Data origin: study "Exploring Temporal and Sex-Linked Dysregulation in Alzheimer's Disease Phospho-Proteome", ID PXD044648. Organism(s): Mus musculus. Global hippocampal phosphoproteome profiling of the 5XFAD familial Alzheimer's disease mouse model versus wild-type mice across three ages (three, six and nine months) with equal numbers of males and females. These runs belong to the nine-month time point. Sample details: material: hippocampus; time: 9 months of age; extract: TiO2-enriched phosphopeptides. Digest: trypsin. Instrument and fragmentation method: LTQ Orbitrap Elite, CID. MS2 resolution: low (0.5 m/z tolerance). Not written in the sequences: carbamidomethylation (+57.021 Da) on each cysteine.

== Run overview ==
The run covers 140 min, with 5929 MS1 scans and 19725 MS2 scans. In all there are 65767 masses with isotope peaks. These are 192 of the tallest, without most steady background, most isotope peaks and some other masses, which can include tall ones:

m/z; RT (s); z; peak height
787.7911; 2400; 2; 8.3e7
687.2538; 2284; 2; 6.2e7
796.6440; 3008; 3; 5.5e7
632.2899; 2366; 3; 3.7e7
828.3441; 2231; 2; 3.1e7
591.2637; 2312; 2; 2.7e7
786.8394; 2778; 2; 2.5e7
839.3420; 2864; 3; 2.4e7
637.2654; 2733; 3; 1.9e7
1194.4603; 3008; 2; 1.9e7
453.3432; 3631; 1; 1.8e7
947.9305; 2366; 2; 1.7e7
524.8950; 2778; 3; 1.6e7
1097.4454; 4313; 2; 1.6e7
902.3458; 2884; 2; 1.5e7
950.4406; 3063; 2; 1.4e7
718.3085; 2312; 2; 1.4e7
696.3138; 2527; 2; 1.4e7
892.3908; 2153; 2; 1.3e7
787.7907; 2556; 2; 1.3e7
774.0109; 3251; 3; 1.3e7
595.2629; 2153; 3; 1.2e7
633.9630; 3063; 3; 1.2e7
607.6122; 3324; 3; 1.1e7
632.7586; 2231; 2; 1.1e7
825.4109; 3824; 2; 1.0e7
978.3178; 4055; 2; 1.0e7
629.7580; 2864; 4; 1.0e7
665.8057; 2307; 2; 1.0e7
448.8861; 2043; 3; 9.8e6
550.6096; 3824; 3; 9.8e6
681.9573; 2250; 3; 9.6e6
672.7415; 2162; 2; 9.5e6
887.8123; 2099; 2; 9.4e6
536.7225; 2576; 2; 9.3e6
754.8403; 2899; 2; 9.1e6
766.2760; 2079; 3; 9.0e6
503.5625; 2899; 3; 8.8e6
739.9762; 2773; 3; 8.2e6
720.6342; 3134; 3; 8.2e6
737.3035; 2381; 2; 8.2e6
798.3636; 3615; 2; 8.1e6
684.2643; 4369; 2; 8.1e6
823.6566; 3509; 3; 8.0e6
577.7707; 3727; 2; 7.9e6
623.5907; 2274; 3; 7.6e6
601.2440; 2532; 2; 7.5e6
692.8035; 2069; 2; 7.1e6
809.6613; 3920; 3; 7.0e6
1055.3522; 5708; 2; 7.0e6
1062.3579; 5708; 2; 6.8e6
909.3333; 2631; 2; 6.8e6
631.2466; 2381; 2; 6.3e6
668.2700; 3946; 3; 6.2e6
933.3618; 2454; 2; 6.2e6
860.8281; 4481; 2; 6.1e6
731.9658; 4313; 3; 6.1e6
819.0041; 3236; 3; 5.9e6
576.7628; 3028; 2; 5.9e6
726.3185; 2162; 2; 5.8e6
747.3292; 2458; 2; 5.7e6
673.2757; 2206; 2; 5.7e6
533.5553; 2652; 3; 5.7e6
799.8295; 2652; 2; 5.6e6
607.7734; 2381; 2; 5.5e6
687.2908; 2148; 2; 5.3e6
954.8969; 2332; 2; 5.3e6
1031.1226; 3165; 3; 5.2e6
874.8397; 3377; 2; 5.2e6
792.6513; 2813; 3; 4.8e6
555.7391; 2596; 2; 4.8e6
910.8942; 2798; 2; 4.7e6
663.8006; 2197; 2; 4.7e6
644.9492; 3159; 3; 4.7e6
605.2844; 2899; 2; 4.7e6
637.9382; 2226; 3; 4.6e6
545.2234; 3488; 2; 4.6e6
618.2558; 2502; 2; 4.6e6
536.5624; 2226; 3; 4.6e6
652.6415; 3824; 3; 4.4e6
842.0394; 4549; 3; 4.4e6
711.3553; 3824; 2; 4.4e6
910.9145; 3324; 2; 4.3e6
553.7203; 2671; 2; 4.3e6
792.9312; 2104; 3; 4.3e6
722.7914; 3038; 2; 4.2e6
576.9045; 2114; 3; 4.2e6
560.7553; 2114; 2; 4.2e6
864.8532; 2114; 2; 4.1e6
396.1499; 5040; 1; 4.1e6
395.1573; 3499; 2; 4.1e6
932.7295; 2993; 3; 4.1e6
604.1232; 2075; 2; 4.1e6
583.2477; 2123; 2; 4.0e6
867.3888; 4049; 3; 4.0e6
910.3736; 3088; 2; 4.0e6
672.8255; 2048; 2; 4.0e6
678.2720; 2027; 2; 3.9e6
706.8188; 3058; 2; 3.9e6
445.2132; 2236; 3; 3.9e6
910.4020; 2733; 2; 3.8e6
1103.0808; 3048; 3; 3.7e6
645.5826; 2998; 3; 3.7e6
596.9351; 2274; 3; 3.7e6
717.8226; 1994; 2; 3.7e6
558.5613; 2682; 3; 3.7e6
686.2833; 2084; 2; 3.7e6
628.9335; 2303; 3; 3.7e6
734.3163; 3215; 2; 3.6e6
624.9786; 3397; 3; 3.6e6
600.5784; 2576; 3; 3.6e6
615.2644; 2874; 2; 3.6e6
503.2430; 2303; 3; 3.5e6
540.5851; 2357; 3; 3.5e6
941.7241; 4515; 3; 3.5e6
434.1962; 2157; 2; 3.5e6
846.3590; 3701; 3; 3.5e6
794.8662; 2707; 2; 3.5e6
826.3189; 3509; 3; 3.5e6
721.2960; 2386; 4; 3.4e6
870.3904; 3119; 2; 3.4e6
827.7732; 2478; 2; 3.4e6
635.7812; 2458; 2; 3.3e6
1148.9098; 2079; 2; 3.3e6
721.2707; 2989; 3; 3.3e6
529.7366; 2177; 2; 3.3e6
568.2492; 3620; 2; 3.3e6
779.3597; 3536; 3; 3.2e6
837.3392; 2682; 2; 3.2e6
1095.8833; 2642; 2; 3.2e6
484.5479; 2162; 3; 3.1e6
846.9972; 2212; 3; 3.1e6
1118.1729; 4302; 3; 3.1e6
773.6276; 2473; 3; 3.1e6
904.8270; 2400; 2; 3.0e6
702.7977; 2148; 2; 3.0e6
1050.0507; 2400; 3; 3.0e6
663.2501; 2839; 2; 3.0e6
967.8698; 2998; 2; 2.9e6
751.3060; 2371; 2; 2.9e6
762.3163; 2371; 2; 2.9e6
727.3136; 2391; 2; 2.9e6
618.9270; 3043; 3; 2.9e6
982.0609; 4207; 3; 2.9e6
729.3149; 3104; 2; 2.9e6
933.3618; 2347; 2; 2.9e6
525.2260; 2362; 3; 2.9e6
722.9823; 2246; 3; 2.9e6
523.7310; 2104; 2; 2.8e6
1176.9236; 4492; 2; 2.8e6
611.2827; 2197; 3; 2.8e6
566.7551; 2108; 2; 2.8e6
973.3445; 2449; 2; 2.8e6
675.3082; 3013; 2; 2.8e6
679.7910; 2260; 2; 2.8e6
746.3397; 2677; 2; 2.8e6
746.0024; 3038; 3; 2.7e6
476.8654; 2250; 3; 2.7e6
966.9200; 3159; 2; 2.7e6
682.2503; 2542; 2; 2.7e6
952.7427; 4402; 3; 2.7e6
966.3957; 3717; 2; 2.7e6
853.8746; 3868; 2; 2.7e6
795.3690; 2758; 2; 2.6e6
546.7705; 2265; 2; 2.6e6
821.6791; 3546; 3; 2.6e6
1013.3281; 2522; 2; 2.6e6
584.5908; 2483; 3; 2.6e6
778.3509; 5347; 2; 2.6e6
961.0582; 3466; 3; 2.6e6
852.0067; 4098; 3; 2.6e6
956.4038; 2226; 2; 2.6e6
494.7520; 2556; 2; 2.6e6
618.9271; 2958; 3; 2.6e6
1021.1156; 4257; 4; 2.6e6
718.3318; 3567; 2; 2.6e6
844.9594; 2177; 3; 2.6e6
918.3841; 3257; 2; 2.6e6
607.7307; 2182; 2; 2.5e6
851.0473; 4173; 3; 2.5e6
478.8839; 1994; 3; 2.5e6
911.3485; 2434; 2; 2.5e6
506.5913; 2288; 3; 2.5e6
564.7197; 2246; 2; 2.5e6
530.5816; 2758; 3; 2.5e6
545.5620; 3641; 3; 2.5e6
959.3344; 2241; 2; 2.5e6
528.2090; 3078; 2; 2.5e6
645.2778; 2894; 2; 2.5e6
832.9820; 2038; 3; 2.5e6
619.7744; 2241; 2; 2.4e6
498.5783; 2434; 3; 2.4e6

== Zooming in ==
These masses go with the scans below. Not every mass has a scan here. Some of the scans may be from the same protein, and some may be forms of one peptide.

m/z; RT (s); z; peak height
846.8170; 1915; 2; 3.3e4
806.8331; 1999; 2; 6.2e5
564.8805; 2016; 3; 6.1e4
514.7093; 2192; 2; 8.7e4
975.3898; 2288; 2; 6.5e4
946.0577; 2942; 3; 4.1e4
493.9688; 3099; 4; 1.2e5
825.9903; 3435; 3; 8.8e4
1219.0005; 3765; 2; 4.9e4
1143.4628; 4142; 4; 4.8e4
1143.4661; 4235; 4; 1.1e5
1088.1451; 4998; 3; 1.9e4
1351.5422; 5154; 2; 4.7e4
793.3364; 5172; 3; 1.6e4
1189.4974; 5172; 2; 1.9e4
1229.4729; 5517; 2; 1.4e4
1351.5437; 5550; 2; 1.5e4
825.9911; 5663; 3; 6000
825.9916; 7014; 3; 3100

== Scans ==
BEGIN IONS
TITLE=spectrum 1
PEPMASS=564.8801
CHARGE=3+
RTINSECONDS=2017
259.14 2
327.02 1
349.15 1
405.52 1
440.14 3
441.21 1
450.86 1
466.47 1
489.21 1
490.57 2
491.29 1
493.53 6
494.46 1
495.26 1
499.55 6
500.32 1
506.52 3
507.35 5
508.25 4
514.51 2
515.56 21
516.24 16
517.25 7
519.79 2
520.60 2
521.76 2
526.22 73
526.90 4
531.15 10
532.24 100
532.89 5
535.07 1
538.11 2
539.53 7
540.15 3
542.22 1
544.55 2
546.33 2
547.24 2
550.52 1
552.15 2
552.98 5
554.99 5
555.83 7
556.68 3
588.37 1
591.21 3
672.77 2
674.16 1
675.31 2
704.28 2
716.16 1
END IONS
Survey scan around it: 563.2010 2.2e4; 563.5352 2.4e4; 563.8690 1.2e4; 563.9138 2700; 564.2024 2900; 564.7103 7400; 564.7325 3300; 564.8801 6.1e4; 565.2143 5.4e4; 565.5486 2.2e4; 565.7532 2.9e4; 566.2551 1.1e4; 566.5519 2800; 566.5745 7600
Annotated peaks: 532.24 is p-H3PO4 3+, 591.21 is y10 2+
Ranked matches:
* HDTSAS(+79.97)TQS(+79.97)TPASSR (0.45)
* HDTSAST(+79.97)QS(+79.97)TPASSR (0.25)
* HDTSAS(+79.97)TQST(+79.97)PASSR (0.10)
* HDTSAST(+79.97)QST(+79.97)PASSR (0.05)
Too few site-determining ions to place the modification firmly.
Source protein: Spectrin beta chain, non-erythrocytic 1 (Sptbn1, Q62261)

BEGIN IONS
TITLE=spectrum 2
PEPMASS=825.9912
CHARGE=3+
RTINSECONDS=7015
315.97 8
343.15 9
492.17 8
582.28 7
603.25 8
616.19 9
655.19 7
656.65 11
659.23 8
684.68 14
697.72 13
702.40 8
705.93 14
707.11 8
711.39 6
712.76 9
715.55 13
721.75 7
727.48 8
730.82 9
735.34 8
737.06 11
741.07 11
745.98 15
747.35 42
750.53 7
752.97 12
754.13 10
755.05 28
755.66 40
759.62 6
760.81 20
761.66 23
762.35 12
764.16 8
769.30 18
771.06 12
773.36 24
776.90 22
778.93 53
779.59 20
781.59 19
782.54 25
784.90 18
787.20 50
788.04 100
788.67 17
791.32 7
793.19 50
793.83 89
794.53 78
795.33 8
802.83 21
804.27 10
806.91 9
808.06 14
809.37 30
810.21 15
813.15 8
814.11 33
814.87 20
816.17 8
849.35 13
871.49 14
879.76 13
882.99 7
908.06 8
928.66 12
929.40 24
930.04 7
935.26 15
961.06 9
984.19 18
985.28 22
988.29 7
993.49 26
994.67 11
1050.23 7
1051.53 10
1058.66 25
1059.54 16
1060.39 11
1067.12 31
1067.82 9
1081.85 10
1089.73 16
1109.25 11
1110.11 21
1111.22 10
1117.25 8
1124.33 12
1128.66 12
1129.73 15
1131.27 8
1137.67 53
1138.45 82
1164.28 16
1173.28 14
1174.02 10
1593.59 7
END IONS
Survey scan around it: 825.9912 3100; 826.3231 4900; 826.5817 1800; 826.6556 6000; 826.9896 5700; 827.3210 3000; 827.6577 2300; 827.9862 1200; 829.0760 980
Annotated peaks: 343.15 is b4-H2O, 492.17 is b5, 603.25 is b6-H2O, 745.98 is b14 2+, 769.30 is y6-NH3, 781.59 is b15 2+, 782.54 is y21 3+, 791.32 is b8-H3PO4, 793.83 is p-H3PO4 3+, 794.53 is y14 2+, 928.66 is y16 2+, 988.29 is b18 2+, 1051.53 is b10-H3PO4, 1058.66 is y18 2+, 1081.85 is b20 2+, 1109.25 is y19 2+, 1131.27 is b10-H2O, 1137.67 is y20 2+, 1173.28 is y21 2+
Ranked matches:
* MAGTMET(+79.97)SEMVNGAAEQRTSS(+79.97)K (0.45)
* MAGTMET(+79.97)SEMVNGAAEQRTS(+79.97)SK (0.15)
* MAGTMETSEMVNGAAEQRTS(+79.97)S(+79.97)K (0.10)
* MAGTMET(+79.97)SEMVNGAAEQRT(+79.97)SSK (0.10)
Too few site-determining ions to place the modification firmly.
Source protein: Spectrin beta chain, non-erythrocytic 1 (Sptbn1, Q62261), if the peptide is right

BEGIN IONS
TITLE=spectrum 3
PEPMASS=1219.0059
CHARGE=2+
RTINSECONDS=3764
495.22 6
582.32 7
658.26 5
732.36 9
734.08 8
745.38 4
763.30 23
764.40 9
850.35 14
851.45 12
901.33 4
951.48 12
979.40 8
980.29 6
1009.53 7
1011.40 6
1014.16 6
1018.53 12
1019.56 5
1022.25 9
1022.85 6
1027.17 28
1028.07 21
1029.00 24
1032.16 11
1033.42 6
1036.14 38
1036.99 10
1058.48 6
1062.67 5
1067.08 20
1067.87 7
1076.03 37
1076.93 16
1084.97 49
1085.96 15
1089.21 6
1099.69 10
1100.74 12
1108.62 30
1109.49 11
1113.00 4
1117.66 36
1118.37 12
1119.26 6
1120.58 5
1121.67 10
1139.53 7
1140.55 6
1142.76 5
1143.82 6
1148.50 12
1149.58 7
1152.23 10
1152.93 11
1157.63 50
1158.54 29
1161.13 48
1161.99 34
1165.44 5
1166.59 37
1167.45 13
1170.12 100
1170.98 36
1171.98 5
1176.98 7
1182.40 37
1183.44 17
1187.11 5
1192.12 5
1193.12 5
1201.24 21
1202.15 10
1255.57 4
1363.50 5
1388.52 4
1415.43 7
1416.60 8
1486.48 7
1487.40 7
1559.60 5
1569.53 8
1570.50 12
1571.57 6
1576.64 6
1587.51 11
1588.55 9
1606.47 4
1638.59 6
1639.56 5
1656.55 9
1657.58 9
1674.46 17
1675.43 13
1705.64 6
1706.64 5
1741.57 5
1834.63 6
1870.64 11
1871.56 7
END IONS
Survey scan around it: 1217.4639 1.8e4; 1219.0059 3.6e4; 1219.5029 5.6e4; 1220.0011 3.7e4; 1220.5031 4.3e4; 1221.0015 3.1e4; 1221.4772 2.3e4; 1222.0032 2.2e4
Annotated peaks: 732.36 is b6, 763.30 is y7, 764.40 is y7 M+1, 850.35 is y8, 951.48 is y9, 979.40 is b19-H3PO4 2+, 1022.25 is y10, 1032.16 is b9, 1036.14 is b20-H3PO4 2+, 1084.97 is b20 2+, 1117.66 is b21-H3PO4 2+, 1166.59 is b21 2+, 1170.12 is p-H3PO4 2+, 1182.40 is b10-NH3, 1183.44 is b10-NH3 M+1, 1415.43 is b12, 1486.48 is b13, 1487.40 is b13 M+1, 1569.53 is b14-H2O, 1570.50 is b14-NH3, 1571.57 is b14-NH3 M+1, 1576.64 is b15-H3PO4, 1587.51 is b14, 1588.55 is b14 M+1, 1656.55 is b15-H2O, 1674.46 is b15, 1675.43 is b15 M+1, 1705.64 is y16, 1706.64 is y16 M+1, 1834.63 is y17, 1870.64 is b17, 1871.56 is b17 M+1
Ranked matches:
* DKEETEGNES(+79.97)SEATSPVNAIYS (0.50)
* DKEETEGNESS(+79.97)EATSPVNAIYS (0.45)
Too few site-determining ions to place the modification firmly.
Source protein: Neurofascin (Nfasc, Q810U3)

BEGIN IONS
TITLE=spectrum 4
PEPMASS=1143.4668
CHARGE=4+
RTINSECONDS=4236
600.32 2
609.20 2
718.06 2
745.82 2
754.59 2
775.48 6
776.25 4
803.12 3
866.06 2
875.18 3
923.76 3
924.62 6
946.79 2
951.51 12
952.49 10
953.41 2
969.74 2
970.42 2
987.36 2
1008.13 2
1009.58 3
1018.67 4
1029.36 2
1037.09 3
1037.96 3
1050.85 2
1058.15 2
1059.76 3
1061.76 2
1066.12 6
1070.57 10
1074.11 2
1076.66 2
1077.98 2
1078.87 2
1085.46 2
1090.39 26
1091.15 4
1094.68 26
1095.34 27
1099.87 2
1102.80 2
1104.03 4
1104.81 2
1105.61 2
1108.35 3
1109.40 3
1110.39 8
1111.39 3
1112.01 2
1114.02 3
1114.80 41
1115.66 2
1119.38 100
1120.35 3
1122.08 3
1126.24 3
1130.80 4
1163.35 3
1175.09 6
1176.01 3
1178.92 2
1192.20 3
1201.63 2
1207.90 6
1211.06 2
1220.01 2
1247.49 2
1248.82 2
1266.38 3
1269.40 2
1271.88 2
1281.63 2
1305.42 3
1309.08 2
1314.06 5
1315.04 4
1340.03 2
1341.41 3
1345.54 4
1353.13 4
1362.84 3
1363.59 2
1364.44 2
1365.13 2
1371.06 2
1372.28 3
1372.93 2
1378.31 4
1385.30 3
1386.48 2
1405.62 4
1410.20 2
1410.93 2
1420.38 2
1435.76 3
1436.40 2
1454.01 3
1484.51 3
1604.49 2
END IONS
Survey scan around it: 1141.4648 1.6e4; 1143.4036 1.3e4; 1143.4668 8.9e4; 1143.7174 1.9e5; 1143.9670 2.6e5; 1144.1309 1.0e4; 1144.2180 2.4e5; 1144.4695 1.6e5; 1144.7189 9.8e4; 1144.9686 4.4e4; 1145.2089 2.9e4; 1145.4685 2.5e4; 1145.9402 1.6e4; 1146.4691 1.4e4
Annotated peaks: -
Ranked matches: no peptide assigned

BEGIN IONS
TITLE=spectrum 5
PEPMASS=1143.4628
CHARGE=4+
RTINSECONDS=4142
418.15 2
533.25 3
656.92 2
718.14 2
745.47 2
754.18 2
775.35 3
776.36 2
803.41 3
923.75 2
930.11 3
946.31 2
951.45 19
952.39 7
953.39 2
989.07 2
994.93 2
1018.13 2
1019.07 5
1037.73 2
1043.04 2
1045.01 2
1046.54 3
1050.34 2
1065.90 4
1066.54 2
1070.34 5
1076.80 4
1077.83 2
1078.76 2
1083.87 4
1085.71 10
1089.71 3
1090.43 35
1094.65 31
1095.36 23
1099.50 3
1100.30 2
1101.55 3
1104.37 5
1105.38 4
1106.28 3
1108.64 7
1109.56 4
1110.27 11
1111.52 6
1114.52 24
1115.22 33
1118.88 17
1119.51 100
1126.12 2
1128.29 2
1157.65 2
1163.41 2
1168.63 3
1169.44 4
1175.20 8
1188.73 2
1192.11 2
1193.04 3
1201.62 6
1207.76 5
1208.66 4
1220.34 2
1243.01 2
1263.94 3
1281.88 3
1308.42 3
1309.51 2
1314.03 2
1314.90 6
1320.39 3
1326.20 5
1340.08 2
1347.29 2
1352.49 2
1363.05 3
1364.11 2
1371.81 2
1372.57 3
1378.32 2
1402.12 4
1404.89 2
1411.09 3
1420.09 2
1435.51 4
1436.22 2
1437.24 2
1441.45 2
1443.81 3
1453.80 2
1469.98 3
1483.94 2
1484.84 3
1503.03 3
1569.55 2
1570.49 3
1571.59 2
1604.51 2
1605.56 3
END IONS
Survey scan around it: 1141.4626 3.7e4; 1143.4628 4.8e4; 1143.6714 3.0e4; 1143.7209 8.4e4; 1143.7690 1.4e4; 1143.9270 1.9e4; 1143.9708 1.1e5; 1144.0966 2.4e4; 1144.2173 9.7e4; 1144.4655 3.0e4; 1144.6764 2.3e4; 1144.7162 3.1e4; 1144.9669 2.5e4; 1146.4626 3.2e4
Annotated peaks: -
Ranked matches: unassigned

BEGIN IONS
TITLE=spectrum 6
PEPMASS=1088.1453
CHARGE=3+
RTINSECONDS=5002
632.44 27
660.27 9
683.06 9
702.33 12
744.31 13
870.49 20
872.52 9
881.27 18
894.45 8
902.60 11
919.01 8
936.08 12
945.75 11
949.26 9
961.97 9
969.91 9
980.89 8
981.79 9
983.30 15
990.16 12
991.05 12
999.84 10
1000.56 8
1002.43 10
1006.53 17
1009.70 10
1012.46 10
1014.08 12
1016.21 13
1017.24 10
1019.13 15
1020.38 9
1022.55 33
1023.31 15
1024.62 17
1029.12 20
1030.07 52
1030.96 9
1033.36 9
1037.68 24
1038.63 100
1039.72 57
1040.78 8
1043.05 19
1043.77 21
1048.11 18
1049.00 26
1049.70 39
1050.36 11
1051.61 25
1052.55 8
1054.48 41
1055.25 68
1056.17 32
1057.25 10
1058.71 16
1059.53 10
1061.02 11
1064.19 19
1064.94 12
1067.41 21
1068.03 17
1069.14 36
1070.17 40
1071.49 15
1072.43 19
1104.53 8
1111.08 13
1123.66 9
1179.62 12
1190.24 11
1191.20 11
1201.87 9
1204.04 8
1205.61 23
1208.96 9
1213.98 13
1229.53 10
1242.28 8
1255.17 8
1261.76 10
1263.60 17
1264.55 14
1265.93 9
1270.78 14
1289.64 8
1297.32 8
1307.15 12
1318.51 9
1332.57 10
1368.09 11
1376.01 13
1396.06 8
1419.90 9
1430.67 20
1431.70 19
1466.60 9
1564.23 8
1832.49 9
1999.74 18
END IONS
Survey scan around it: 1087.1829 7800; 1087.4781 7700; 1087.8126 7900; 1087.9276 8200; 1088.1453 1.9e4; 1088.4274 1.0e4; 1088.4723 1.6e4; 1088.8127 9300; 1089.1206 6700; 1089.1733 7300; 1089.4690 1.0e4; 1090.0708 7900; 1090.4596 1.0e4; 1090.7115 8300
Annotated peaks: 632.44 is y10 2+, 660.27 is y5, 870.49 is y7, 894.45 is a9, 936.08 is b17 2+, 945.75 is y15 2+, 999.84 is b19-H3PO4 2+ or b18 2+, 1022.55 is y17 2+, 1037.68 is y8, 1051.61 is b10, 1052.55 is b10 M+1, 1055.25 is p-H3PO4 3+, 1064.19 is b20-H3PO4 2+, 1213.98 is y20 2+, 1263.60 is y10, 1264.55 is y10 M+1, 1270.78 is y21 2+, 1419.90 is y25 2+
Ranked matches:
* YIFSPGGLSES(+79.97)PGQLEQQPES(+79.97)PLNENQR via the M+1 peak (0.75)
* YIFSPGGLS(+79.97)ESPGQLEQQPES(+79.97)PLNENQR via the M+1 peak (0.10)
Too few site-determining ions to place the modification firmly.
Source protein: Tyrosine-protein kinase receptor TYRO3 (Tyro3, P55144)

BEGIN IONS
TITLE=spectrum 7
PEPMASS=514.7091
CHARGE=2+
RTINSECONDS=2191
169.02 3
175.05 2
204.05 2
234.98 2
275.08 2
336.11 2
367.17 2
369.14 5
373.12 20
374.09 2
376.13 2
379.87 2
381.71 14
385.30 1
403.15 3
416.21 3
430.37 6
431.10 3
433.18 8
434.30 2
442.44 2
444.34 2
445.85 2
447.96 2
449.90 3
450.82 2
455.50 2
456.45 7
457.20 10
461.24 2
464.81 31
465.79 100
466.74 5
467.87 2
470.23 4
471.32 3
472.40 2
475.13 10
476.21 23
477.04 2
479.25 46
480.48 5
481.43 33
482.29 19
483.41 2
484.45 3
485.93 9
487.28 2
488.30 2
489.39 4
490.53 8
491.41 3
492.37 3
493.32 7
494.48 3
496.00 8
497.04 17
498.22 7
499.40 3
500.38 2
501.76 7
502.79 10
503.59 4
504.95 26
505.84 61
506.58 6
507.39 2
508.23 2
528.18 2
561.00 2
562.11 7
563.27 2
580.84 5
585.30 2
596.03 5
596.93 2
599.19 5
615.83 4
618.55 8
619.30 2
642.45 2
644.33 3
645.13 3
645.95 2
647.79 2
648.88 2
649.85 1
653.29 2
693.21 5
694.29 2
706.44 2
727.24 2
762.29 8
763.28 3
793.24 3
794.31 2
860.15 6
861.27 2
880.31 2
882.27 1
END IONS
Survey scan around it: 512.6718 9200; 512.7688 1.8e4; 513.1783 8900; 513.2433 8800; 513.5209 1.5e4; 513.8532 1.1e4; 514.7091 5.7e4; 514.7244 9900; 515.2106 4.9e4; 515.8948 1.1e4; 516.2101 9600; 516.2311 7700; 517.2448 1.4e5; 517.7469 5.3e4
Annotated peaks: 169.02 is b2, 275.08 is y3, 336.11 is b3, 369.14 is b4-H3PO4, 381.71 is y8-H3PO4 2+, 416.21 is y5-NH3, 433.18 is y5, 434.30 is y5 M+1, 465.79 is p-H3PO4 2+, 479.25 is y9 2+, 505.84 is p-H2O 2+, 596.03 is b5, 596.93 is b5 M+1, 762.29 is y8-H3PO4, 763.28 is y8-H3PO4 M+1
Ranked matches:
* APS(+79.97)MEGTAGK (0.99)
Source protein: Disks large-associated protein 4 (Dlgap4, B1AZP2)

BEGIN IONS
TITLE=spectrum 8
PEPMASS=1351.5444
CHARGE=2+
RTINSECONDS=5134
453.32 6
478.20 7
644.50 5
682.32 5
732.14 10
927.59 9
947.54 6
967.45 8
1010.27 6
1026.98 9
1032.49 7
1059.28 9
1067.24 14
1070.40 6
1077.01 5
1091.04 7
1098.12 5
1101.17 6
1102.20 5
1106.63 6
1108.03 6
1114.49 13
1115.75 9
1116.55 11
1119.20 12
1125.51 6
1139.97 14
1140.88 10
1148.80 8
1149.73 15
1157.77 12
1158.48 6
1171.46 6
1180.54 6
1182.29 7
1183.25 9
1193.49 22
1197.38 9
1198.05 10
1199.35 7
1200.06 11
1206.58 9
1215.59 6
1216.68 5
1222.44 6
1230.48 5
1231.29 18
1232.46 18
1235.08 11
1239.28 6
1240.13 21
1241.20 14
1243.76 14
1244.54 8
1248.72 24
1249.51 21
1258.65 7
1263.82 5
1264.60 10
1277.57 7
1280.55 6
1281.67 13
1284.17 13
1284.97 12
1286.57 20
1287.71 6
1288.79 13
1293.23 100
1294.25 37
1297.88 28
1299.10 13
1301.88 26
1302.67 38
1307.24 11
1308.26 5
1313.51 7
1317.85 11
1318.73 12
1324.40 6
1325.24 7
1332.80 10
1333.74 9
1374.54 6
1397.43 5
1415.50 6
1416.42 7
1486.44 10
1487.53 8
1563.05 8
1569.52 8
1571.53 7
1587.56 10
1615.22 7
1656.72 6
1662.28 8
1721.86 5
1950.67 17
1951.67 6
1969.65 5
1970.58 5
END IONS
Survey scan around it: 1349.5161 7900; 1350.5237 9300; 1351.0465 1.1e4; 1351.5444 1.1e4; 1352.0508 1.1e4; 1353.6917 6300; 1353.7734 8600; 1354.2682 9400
Annotated peaks: 453.32 is y4, 732.14 is b6, 947.54 is y9, 1032.49 is b9, 1114.49 is y10, 1157.77 is b21-H3PO4 2+, 1171.46 is a10, 1182.29 is b10-NH3, 1199.35 is b10, 1206.58 is b21 2+, 1215.59 is y11, 1216.68 is y11 M+1, 1286.57 is y12, 1287.71 is y12 M+1, 1293.23 is y23 2+, 1397.43 is b12-H2O, 1486.44 is b13, 1487.53 is b13 M+1, 1569.52 is b14-H2O, 1571.53 is y15-H3PO4, 1587.56 is b14, 1656.72 is b15-H3PO4, 1950.67 is b17, 1969.65 is y18, 1970.58 is y18 M+1
Ranked matches:
* DKEETEGNES(+79.97)SEATS(+79.97)PVNAIYSLA via the M+1 peak (0.50)
* DKEETEGNESS(+79.97)EATS(+79.97)PVNAIYSLA via the M+1 peak (0.40)
* DKEET(+79.97)EGNESSEATS(+79.97)PVNAIYSLA via the M+1 peak (0.10)
Too few site-determining ions to place the modification firmly.
Source protein: Neurofascin (Nfasc, Q810U3)

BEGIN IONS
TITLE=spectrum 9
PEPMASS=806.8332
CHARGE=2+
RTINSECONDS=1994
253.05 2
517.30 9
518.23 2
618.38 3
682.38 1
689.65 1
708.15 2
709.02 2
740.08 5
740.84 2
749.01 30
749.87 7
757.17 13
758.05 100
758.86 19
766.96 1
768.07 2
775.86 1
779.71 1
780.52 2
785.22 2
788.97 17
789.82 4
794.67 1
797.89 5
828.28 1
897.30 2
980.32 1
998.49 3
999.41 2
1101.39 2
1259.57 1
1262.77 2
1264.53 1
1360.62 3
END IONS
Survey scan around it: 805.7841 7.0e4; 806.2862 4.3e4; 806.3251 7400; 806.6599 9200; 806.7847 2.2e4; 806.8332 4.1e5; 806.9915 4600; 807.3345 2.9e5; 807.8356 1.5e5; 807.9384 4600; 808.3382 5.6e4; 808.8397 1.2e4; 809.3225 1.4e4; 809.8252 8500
Annotated peaks: 517.30 is y5, 518.23 is y5 M+1, 618.38 is y6, 758.05 is p-H3PO4 2+, 797.89 is p-H2O 2+, 897.30 is b9-H3PO4, 998.49 is b10-H3PO4, 999.41 is b10-H3PO4 M+1, 1360.62 is y13
Ranked matches:
* HDTSASTQS(+79.97)TPASSR (0.80)
* HDTSASTQST(+79.97)PASSR (0.15)
Too few site-determining ions to place the modification firmly.
Source protein: Spectrin beta chain, non-erythrocytic 1 (Sptbn1, Q62261)

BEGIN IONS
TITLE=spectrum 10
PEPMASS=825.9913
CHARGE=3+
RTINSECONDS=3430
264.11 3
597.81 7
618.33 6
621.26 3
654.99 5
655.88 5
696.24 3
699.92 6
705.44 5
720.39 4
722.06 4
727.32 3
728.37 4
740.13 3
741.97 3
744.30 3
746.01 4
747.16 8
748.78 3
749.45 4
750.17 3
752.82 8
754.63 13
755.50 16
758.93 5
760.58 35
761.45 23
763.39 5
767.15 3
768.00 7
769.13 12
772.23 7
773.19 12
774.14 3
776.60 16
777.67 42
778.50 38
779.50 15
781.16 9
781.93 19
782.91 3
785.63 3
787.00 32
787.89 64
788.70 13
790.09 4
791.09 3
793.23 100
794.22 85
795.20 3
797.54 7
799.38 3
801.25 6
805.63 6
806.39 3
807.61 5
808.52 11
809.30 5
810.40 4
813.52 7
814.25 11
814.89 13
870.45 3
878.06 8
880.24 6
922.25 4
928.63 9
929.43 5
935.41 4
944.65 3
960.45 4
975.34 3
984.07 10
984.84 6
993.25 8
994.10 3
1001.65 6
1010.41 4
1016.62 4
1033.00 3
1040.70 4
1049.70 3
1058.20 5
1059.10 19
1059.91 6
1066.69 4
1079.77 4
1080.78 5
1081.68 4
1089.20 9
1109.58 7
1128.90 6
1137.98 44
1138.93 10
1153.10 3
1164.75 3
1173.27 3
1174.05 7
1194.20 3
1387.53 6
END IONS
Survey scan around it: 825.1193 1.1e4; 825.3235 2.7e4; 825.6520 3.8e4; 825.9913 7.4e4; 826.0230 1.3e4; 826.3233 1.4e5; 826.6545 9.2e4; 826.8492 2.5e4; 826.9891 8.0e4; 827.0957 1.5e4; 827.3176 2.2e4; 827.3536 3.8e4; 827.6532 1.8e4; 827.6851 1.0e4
Annotated peaks: 621.26 is b6, 752.82 is y20-H2O 3+, 793.23 is p-H3PO4 3+, 928.63 is y16 2+, 984.07 is y17-H2O 2+, 1033.00 is b20-H3PO4 2+
Ranked matches:
* MAGTMETSEMVNGAAEQRTS(+79.97)S(+79.97)K (0.60)
* MAGTMETSEMVNGAAEQRT(+79.97)SS(+79.97)K (0.25)
* MAGTMETSEMVNGAAEQRT(+79.97)S(+79.97)SK (0.10)
Too few site-determining ions to place the modification firmly.
Source protein: Spectrin beta chain, non-erythrocytic 1 (Sptbn1, Q62261)

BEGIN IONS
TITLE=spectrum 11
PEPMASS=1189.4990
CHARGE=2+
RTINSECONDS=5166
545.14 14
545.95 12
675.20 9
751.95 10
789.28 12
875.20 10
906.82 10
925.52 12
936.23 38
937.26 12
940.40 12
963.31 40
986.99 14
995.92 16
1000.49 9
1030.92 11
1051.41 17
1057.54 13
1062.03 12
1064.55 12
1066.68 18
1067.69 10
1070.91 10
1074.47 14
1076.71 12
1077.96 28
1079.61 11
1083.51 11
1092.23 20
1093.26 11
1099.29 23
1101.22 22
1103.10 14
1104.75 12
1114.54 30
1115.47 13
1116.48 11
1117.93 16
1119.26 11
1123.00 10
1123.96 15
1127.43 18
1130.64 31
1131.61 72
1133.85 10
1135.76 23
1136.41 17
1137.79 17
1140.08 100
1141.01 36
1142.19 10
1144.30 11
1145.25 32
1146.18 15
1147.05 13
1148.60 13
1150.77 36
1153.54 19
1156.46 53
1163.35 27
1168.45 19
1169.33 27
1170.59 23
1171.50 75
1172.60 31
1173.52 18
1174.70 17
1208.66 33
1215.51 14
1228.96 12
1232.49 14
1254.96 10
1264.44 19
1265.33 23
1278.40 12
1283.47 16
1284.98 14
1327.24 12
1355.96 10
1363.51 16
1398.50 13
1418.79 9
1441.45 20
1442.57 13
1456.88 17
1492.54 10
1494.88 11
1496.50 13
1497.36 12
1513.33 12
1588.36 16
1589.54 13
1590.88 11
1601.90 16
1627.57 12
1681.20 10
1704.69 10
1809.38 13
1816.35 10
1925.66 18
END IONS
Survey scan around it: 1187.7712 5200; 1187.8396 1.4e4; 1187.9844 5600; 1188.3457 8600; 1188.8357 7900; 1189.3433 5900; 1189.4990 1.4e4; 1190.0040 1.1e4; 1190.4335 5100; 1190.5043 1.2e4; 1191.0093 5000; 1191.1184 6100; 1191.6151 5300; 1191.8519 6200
Annotated peaks: 789.28 is b7, 963.31 is b9, 1074.47 is b10-H2O, 1092.23 is b10, 1093.26 is b10 M+1, 1114.54 is y10, 1115.47 is y10 M+1, 1140.08 is p-H3PO4 2+, 1145.25 is b11-H2O, 1146.18 is b11-H2O M+1, 1163.35 is b11, 1215.51 is y11, 1264.44 is b12, 1627.57 is b15, 1925.66 is b18
Ranked matches:
* EETEGNESSEATS(+79.97)PVNAIYSLA (0.90)
Source protein: Neurofascin (Nfasc, Q810U3)

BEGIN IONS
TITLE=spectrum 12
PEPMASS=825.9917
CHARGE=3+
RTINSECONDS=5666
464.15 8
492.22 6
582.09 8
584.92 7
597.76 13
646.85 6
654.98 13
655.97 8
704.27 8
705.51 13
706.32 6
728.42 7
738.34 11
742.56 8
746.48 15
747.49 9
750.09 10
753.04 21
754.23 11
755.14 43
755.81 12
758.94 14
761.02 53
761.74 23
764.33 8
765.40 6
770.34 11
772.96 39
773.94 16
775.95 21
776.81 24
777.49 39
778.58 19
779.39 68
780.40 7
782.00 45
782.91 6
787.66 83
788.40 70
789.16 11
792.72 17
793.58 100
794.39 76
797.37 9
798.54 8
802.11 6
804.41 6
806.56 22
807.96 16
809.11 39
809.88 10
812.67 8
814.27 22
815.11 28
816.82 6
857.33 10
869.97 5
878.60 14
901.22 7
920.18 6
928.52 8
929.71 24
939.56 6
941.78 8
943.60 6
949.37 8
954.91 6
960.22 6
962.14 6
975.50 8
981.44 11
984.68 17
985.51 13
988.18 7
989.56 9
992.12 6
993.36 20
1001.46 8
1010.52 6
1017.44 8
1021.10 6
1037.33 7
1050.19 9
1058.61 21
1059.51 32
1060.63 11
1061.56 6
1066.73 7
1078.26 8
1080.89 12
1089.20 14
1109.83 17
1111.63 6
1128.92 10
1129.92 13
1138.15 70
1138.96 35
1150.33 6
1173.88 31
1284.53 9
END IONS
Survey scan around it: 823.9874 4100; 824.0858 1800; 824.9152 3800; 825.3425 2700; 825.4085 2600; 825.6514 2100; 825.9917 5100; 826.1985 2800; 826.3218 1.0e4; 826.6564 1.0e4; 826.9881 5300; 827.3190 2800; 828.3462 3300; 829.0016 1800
Annotated peaks: 492.22 is b5, 582.09 is y4, 584.92 is b11 2+, 597.76 is y10 2+, 654.98 is y11 2+, 738.34 is y5, 793.58 is p-H3PO4 3+, 809.11 is b8, 928.52 is y16 2+, 989.56 is b19-H2O 2+, 993.36 is y17 2+, 1058.61 is y18 2+
Ranked matches:
* MAGTMETSEMVNGAAEQRTS(+79.97)S(+79.97)K (0.45)
* MAGTMETSEMVNGAAEQRT(+79.97)SS(+79.97)K (0.20)
* MAGTMETSEMVNGAAEQRT(+79.97)S(+79.97)SK (0.15)
Too few site-determining ions to place the modification firmly.
Source protein: Spectrin beta chain, non-erythrocytic 1 (Sptbn1, Q62261)

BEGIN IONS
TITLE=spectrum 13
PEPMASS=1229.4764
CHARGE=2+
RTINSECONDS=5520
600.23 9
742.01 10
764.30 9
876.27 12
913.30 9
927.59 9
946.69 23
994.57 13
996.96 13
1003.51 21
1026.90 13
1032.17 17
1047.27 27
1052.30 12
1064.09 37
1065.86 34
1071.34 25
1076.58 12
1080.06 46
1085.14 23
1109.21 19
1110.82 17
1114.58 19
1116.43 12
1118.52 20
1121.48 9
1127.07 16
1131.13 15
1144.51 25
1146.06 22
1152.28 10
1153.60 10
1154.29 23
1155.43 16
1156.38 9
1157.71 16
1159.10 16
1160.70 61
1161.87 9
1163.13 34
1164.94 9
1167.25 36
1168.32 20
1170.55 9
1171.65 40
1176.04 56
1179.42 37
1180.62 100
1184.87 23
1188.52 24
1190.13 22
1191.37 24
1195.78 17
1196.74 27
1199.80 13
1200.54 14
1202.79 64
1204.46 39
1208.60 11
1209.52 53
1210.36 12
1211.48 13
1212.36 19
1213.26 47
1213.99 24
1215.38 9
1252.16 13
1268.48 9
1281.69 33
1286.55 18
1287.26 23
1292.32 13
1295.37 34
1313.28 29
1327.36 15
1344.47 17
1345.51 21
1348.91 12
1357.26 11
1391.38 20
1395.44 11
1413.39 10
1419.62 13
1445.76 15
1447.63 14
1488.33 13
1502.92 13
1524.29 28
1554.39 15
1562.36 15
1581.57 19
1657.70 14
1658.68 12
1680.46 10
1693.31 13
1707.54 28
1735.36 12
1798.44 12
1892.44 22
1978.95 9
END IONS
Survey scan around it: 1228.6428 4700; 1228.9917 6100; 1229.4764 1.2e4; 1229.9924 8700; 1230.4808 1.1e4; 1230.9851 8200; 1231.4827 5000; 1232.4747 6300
Annotated peaks: 876.27 is b8, 1114.58 is y10, 1154.29 is b10-H2O, 1180.62 is p-H3PO4 2+, 1188.52 is y12-H3PO4, 1215.38 is y11 or a11, 1286.55 is y12, 1327.36 is b12-NH3, 1344.47 is b12, 1413.39 is b13-H3PO4, 1707.54 is b15
Ranked matches:
* EETEGNESS(+79.97)EATS(+79.97)PVNAIYSLA (0.35)
* EETEGNES(+79.97)SEATS(+79.97)PVNAIYSLA (0.30)
* EET(+79.97)EGNESSEATS(+79.97)PVNAIYSLA (0.15)
* EETEGNESSEAT(+79.97)S(+79.97)PVNAIYSLA (0.05)
Too few site-determining ions to place the modification firmly.
Source protein: Neurofascin (Nfasc, Q810U3)

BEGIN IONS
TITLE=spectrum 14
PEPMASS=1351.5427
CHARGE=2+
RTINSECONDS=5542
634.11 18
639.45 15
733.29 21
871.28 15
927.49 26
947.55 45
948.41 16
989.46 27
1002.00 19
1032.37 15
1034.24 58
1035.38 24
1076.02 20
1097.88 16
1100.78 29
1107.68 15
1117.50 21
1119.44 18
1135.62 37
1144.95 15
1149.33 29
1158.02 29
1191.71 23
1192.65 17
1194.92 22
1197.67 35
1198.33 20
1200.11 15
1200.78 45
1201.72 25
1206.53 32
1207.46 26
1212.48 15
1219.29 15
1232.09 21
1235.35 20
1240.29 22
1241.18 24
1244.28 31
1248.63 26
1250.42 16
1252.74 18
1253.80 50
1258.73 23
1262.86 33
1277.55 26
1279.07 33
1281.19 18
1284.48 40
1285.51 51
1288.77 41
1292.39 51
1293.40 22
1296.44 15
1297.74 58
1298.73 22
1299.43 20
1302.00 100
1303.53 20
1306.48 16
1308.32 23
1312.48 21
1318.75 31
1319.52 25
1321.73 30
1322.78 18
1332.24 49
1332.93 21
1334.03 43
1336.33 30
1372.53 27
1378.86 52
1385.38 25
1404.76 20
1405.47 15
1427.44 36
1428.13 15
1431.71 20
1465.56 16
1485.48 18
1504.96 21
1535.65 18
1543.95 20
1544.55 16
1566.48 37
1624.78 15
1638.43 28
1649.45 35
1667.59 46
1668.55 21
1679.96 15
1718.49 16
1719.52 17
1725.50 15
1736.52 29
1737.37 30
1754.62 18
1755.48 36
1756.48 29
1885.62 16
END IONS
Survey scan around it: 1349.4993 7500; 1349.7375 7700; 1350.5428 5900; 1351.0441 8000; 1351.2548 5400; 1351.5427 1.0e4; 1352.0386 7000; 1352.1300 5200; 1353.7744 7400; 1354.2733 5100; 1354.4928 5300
Annotated peaks: 947.55 is y9, 948.41 is y9 M+1, 1032.37 is b9, 1076.02 is b20-H3PO4 2+, 1135.62 is y11, 1206.53 is y12, 1207.46 is y12 M+1, 1302.00 is p-H3PO4 2+, 1404.76 is y14-H3PO4, 1566.48 is b13, 1667.59 is b14, 1668.55 is b14 M+1, 1736.52 is b15-H2O, 1737.37 is b15-H2O M+1, 1754.62 is b15
Ranked matches:
* DKEETEGNES(+79.97)S(+79.97)EATSPVNAIYSLA via the M+1 peak (0.60)
* DKEET(+79.97)EGNES(+79.97)SEATSPVNAIYSLA via the M+1 peak (0.20)
* DKEET(+79.97)EGNESS(+79.97)EATSPVNAIYSLA via the M+1 peak (0.05)
Too few site-determining ions to place the modification firmly.
Source protein: Neurofascin (Nfasc, Q810U3)

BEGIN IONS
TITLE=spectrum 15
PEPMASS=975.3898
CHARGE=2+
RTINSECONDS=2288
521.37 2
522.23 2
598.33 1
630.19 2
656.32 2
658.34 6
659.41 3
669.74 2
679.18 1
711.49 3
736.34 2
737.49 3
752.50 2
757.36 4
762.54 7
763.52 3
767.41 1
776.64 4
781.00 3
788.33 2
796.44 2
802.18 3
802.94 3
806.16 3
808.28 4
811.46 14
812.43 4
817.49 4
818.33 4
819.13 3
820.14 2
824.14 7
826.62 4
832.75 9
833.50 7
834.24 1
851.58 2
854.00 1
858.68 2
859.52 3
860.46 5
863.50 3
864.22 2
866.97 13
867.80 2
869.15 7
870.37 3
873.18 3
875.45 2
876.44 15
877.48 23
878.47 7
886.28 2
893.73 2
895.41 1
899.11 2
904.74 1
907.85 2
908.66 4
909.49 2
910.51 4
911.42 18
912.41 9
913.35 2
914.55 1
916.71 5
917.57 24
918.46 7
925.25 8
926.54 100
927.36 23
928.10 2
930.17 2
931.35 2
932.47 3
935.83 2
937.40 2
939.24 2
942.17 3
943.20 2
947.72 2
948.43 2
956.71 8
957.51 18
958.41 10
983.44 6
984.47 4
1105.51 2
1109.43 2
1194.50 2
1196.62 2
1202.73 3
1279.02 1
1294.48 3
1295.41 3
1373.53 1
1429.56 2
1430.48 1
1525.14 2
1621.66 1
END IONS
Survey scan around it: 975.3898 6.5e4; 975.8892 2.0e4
Annotated peaks: 521.37 is y4, 658.34 is y5, 659.41 is y5 M+1, 757.36 is y6, 811.46 is y14 2+, 875.45 is y15 2+, 886.28 is y7, 926.54 is p-H3PO4 2+, 983.44 is y8, 984.47 is y8 M+1, 1109.43 is y10-H3PO4, 1194.50 is b12-H3PO4, 1196.62 is y11-H3PO4, 1294.48 is y11, 1295.41 is y11 M+1
Ranked matches:
* AEQPTESGS(+79.97)PEVHCGER (0.80)
* AEQPTES(+79.97)GSPEVHCGER (0.15)
Too few site-determining ions to place the modification firmly.
Source protein: Tyrosine-protein kinase receptor TYRO3 (Tyro3, P55144)

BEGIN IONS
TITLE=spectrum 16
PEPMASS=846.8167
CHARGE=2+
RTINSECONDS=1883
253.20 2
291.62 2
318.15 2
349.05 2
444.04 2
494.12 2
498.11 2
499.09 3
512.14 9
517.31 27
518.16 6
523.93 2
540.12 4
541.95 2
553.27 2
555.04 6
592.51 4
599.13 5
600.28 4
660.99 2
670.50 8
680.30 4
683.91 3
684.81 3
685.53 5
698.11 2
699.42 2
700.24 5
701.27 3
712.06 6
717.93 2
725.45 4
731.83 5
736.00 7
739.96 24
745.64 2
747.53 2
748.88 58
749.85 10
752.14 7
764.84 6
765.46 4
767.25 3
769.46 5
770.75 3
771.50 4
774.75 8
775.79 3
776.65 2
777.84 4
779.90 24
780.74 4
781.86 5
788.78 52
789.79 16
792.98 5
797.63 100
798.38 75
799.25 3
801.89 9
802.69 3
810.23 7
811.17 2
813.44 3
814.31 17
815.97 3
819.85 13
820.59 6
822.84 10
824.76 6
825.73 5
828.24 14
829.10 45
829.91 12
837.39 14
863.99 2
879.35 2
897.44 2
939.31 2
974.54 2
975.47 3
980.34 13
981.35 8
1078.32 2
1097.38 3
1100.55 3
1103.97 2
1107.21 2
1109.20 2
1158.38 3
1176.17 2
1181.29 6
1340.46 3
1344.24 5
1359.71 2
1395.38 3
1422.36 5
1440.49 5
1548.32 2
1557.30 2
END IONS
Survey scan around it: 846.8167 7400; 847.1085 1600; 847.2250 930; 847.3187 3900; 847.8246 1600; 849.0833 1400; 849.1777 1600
Annotated peaks: 253.20 is b2, 349.05 is y3, 494.12 is b5-H2O, 512.14 is b5, 517.31 is y5, 518.16 is y5 M+1, 599.13 is b6, 670.50 is y12 2+, 680.30 is y6-H2O, 698.11 is y6, 700.24 is b7, 701.27 is b7 M+1, 767.25 is y7-H3PO4, 797.63 is p-H3PO4 2+, 810.23 is b8-H2O, 828.24 is b8, 897.44 is b9-H3PO4, 1078.32 is b10-H3PO4, 1158.38 is b10-H2O, 1181.29 is y10, 1440.49 is y13
Ranked matches:
* HDTSASTQS(+79.97)T(+79.97)PASSR (0.98)
Source protein: Spectrin beta chain, non-erythrocytic 1 (Sptbn1, Q62261)

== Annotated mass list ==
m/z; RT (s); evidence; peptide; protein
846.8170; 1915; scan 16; HDTSASTQS(+79.97)T(+79.97)PASSR; Sptbn1
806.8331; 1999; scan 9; HDTSASTQS(+79.97)TPASSR (site uncertain); Sptbn1
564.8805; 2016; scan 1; HDTSAS(+79.97)TQS(+79.97)TPASSR (site uncertain); Sptbn1
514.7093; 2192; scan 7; APS(+79.97)MEGTAGK; Dlgap4
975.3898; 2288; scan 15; AEQPTESGS(+79.97)PEVHCGER (site uncertain); Tyro3
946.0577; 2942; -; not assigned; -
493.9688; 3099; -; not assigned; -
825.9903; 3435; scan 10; MAGTMETSEMVNGAAEQRTS(+79.97)S(+79.97)K (site uncertain); Sptbn1
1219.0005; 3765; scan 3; DKEETEGNES(+79.97)SEATSPVNAIYS (site uncertain); Nfasc
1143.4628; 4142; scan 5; not assigned; -
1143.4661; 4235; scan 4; not assigned; -
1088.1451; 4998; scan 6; YIFSPGGLSES(+79.97)PGQLEQQPES(+79.97)PLNENQR via the M+1 peak (site uncertain); Tyro3
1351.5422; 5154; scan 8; DKEETEGNES(+79.97)SEATS(+79.97)PVNAIYSLA via the M+1 peak (site uncertain); Nfasc
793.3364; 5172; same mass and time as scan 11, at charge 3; EETEGNESSEATS(+79.97)PVNAIYSLA; Nfasc
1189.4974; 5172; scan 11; EETEGNESSEATS(+79.97)PVNAIYSLA; Nfasc
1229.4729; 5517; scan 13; EETEGNESS(+79.97)EATS(+79.97)PVNAIYSLA (site uncertain); Nfasc
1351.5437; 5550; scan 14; DKEETEGNES(+79.97)S(+79.97)EATSPVNAIYSLA via the M+1 peak (site uncertain); Nfasc
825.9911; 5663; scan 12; MAGTMETSEMVNGAAEQRTS(+79.97)S(+79.97)K (site uncertain); Sptbn1
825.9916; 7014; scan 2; MAGTMET(+79.97)SEMVNGAAEQRTSS(+79.97)K (only a guess); Sptbn1, if the peptide is right

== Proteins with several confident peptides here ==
- Scans 1, 9, 10, 12 and 16: 2 peptides of Spectrin beta chain, non-erythrocytic 1 (Sptbn1, Q62261). These scans cover residues 2140-2161 and 2310-2324 of its 2363 residues. Scan 2 may belong here too.
- Scans 3, 8, 11, 13 and 14: 3 peptides of Neurofascin (Nfasc, Q810U3). These scans cover residues 1217-1240 of its 1240 residues.
- Scans 6 and 15: 2 peptides of Tyrosine-protein kinase receptor TYRO3 (Tyro3, P55144). These scans cover residues 800-816 and 839-866 of its 880 residues.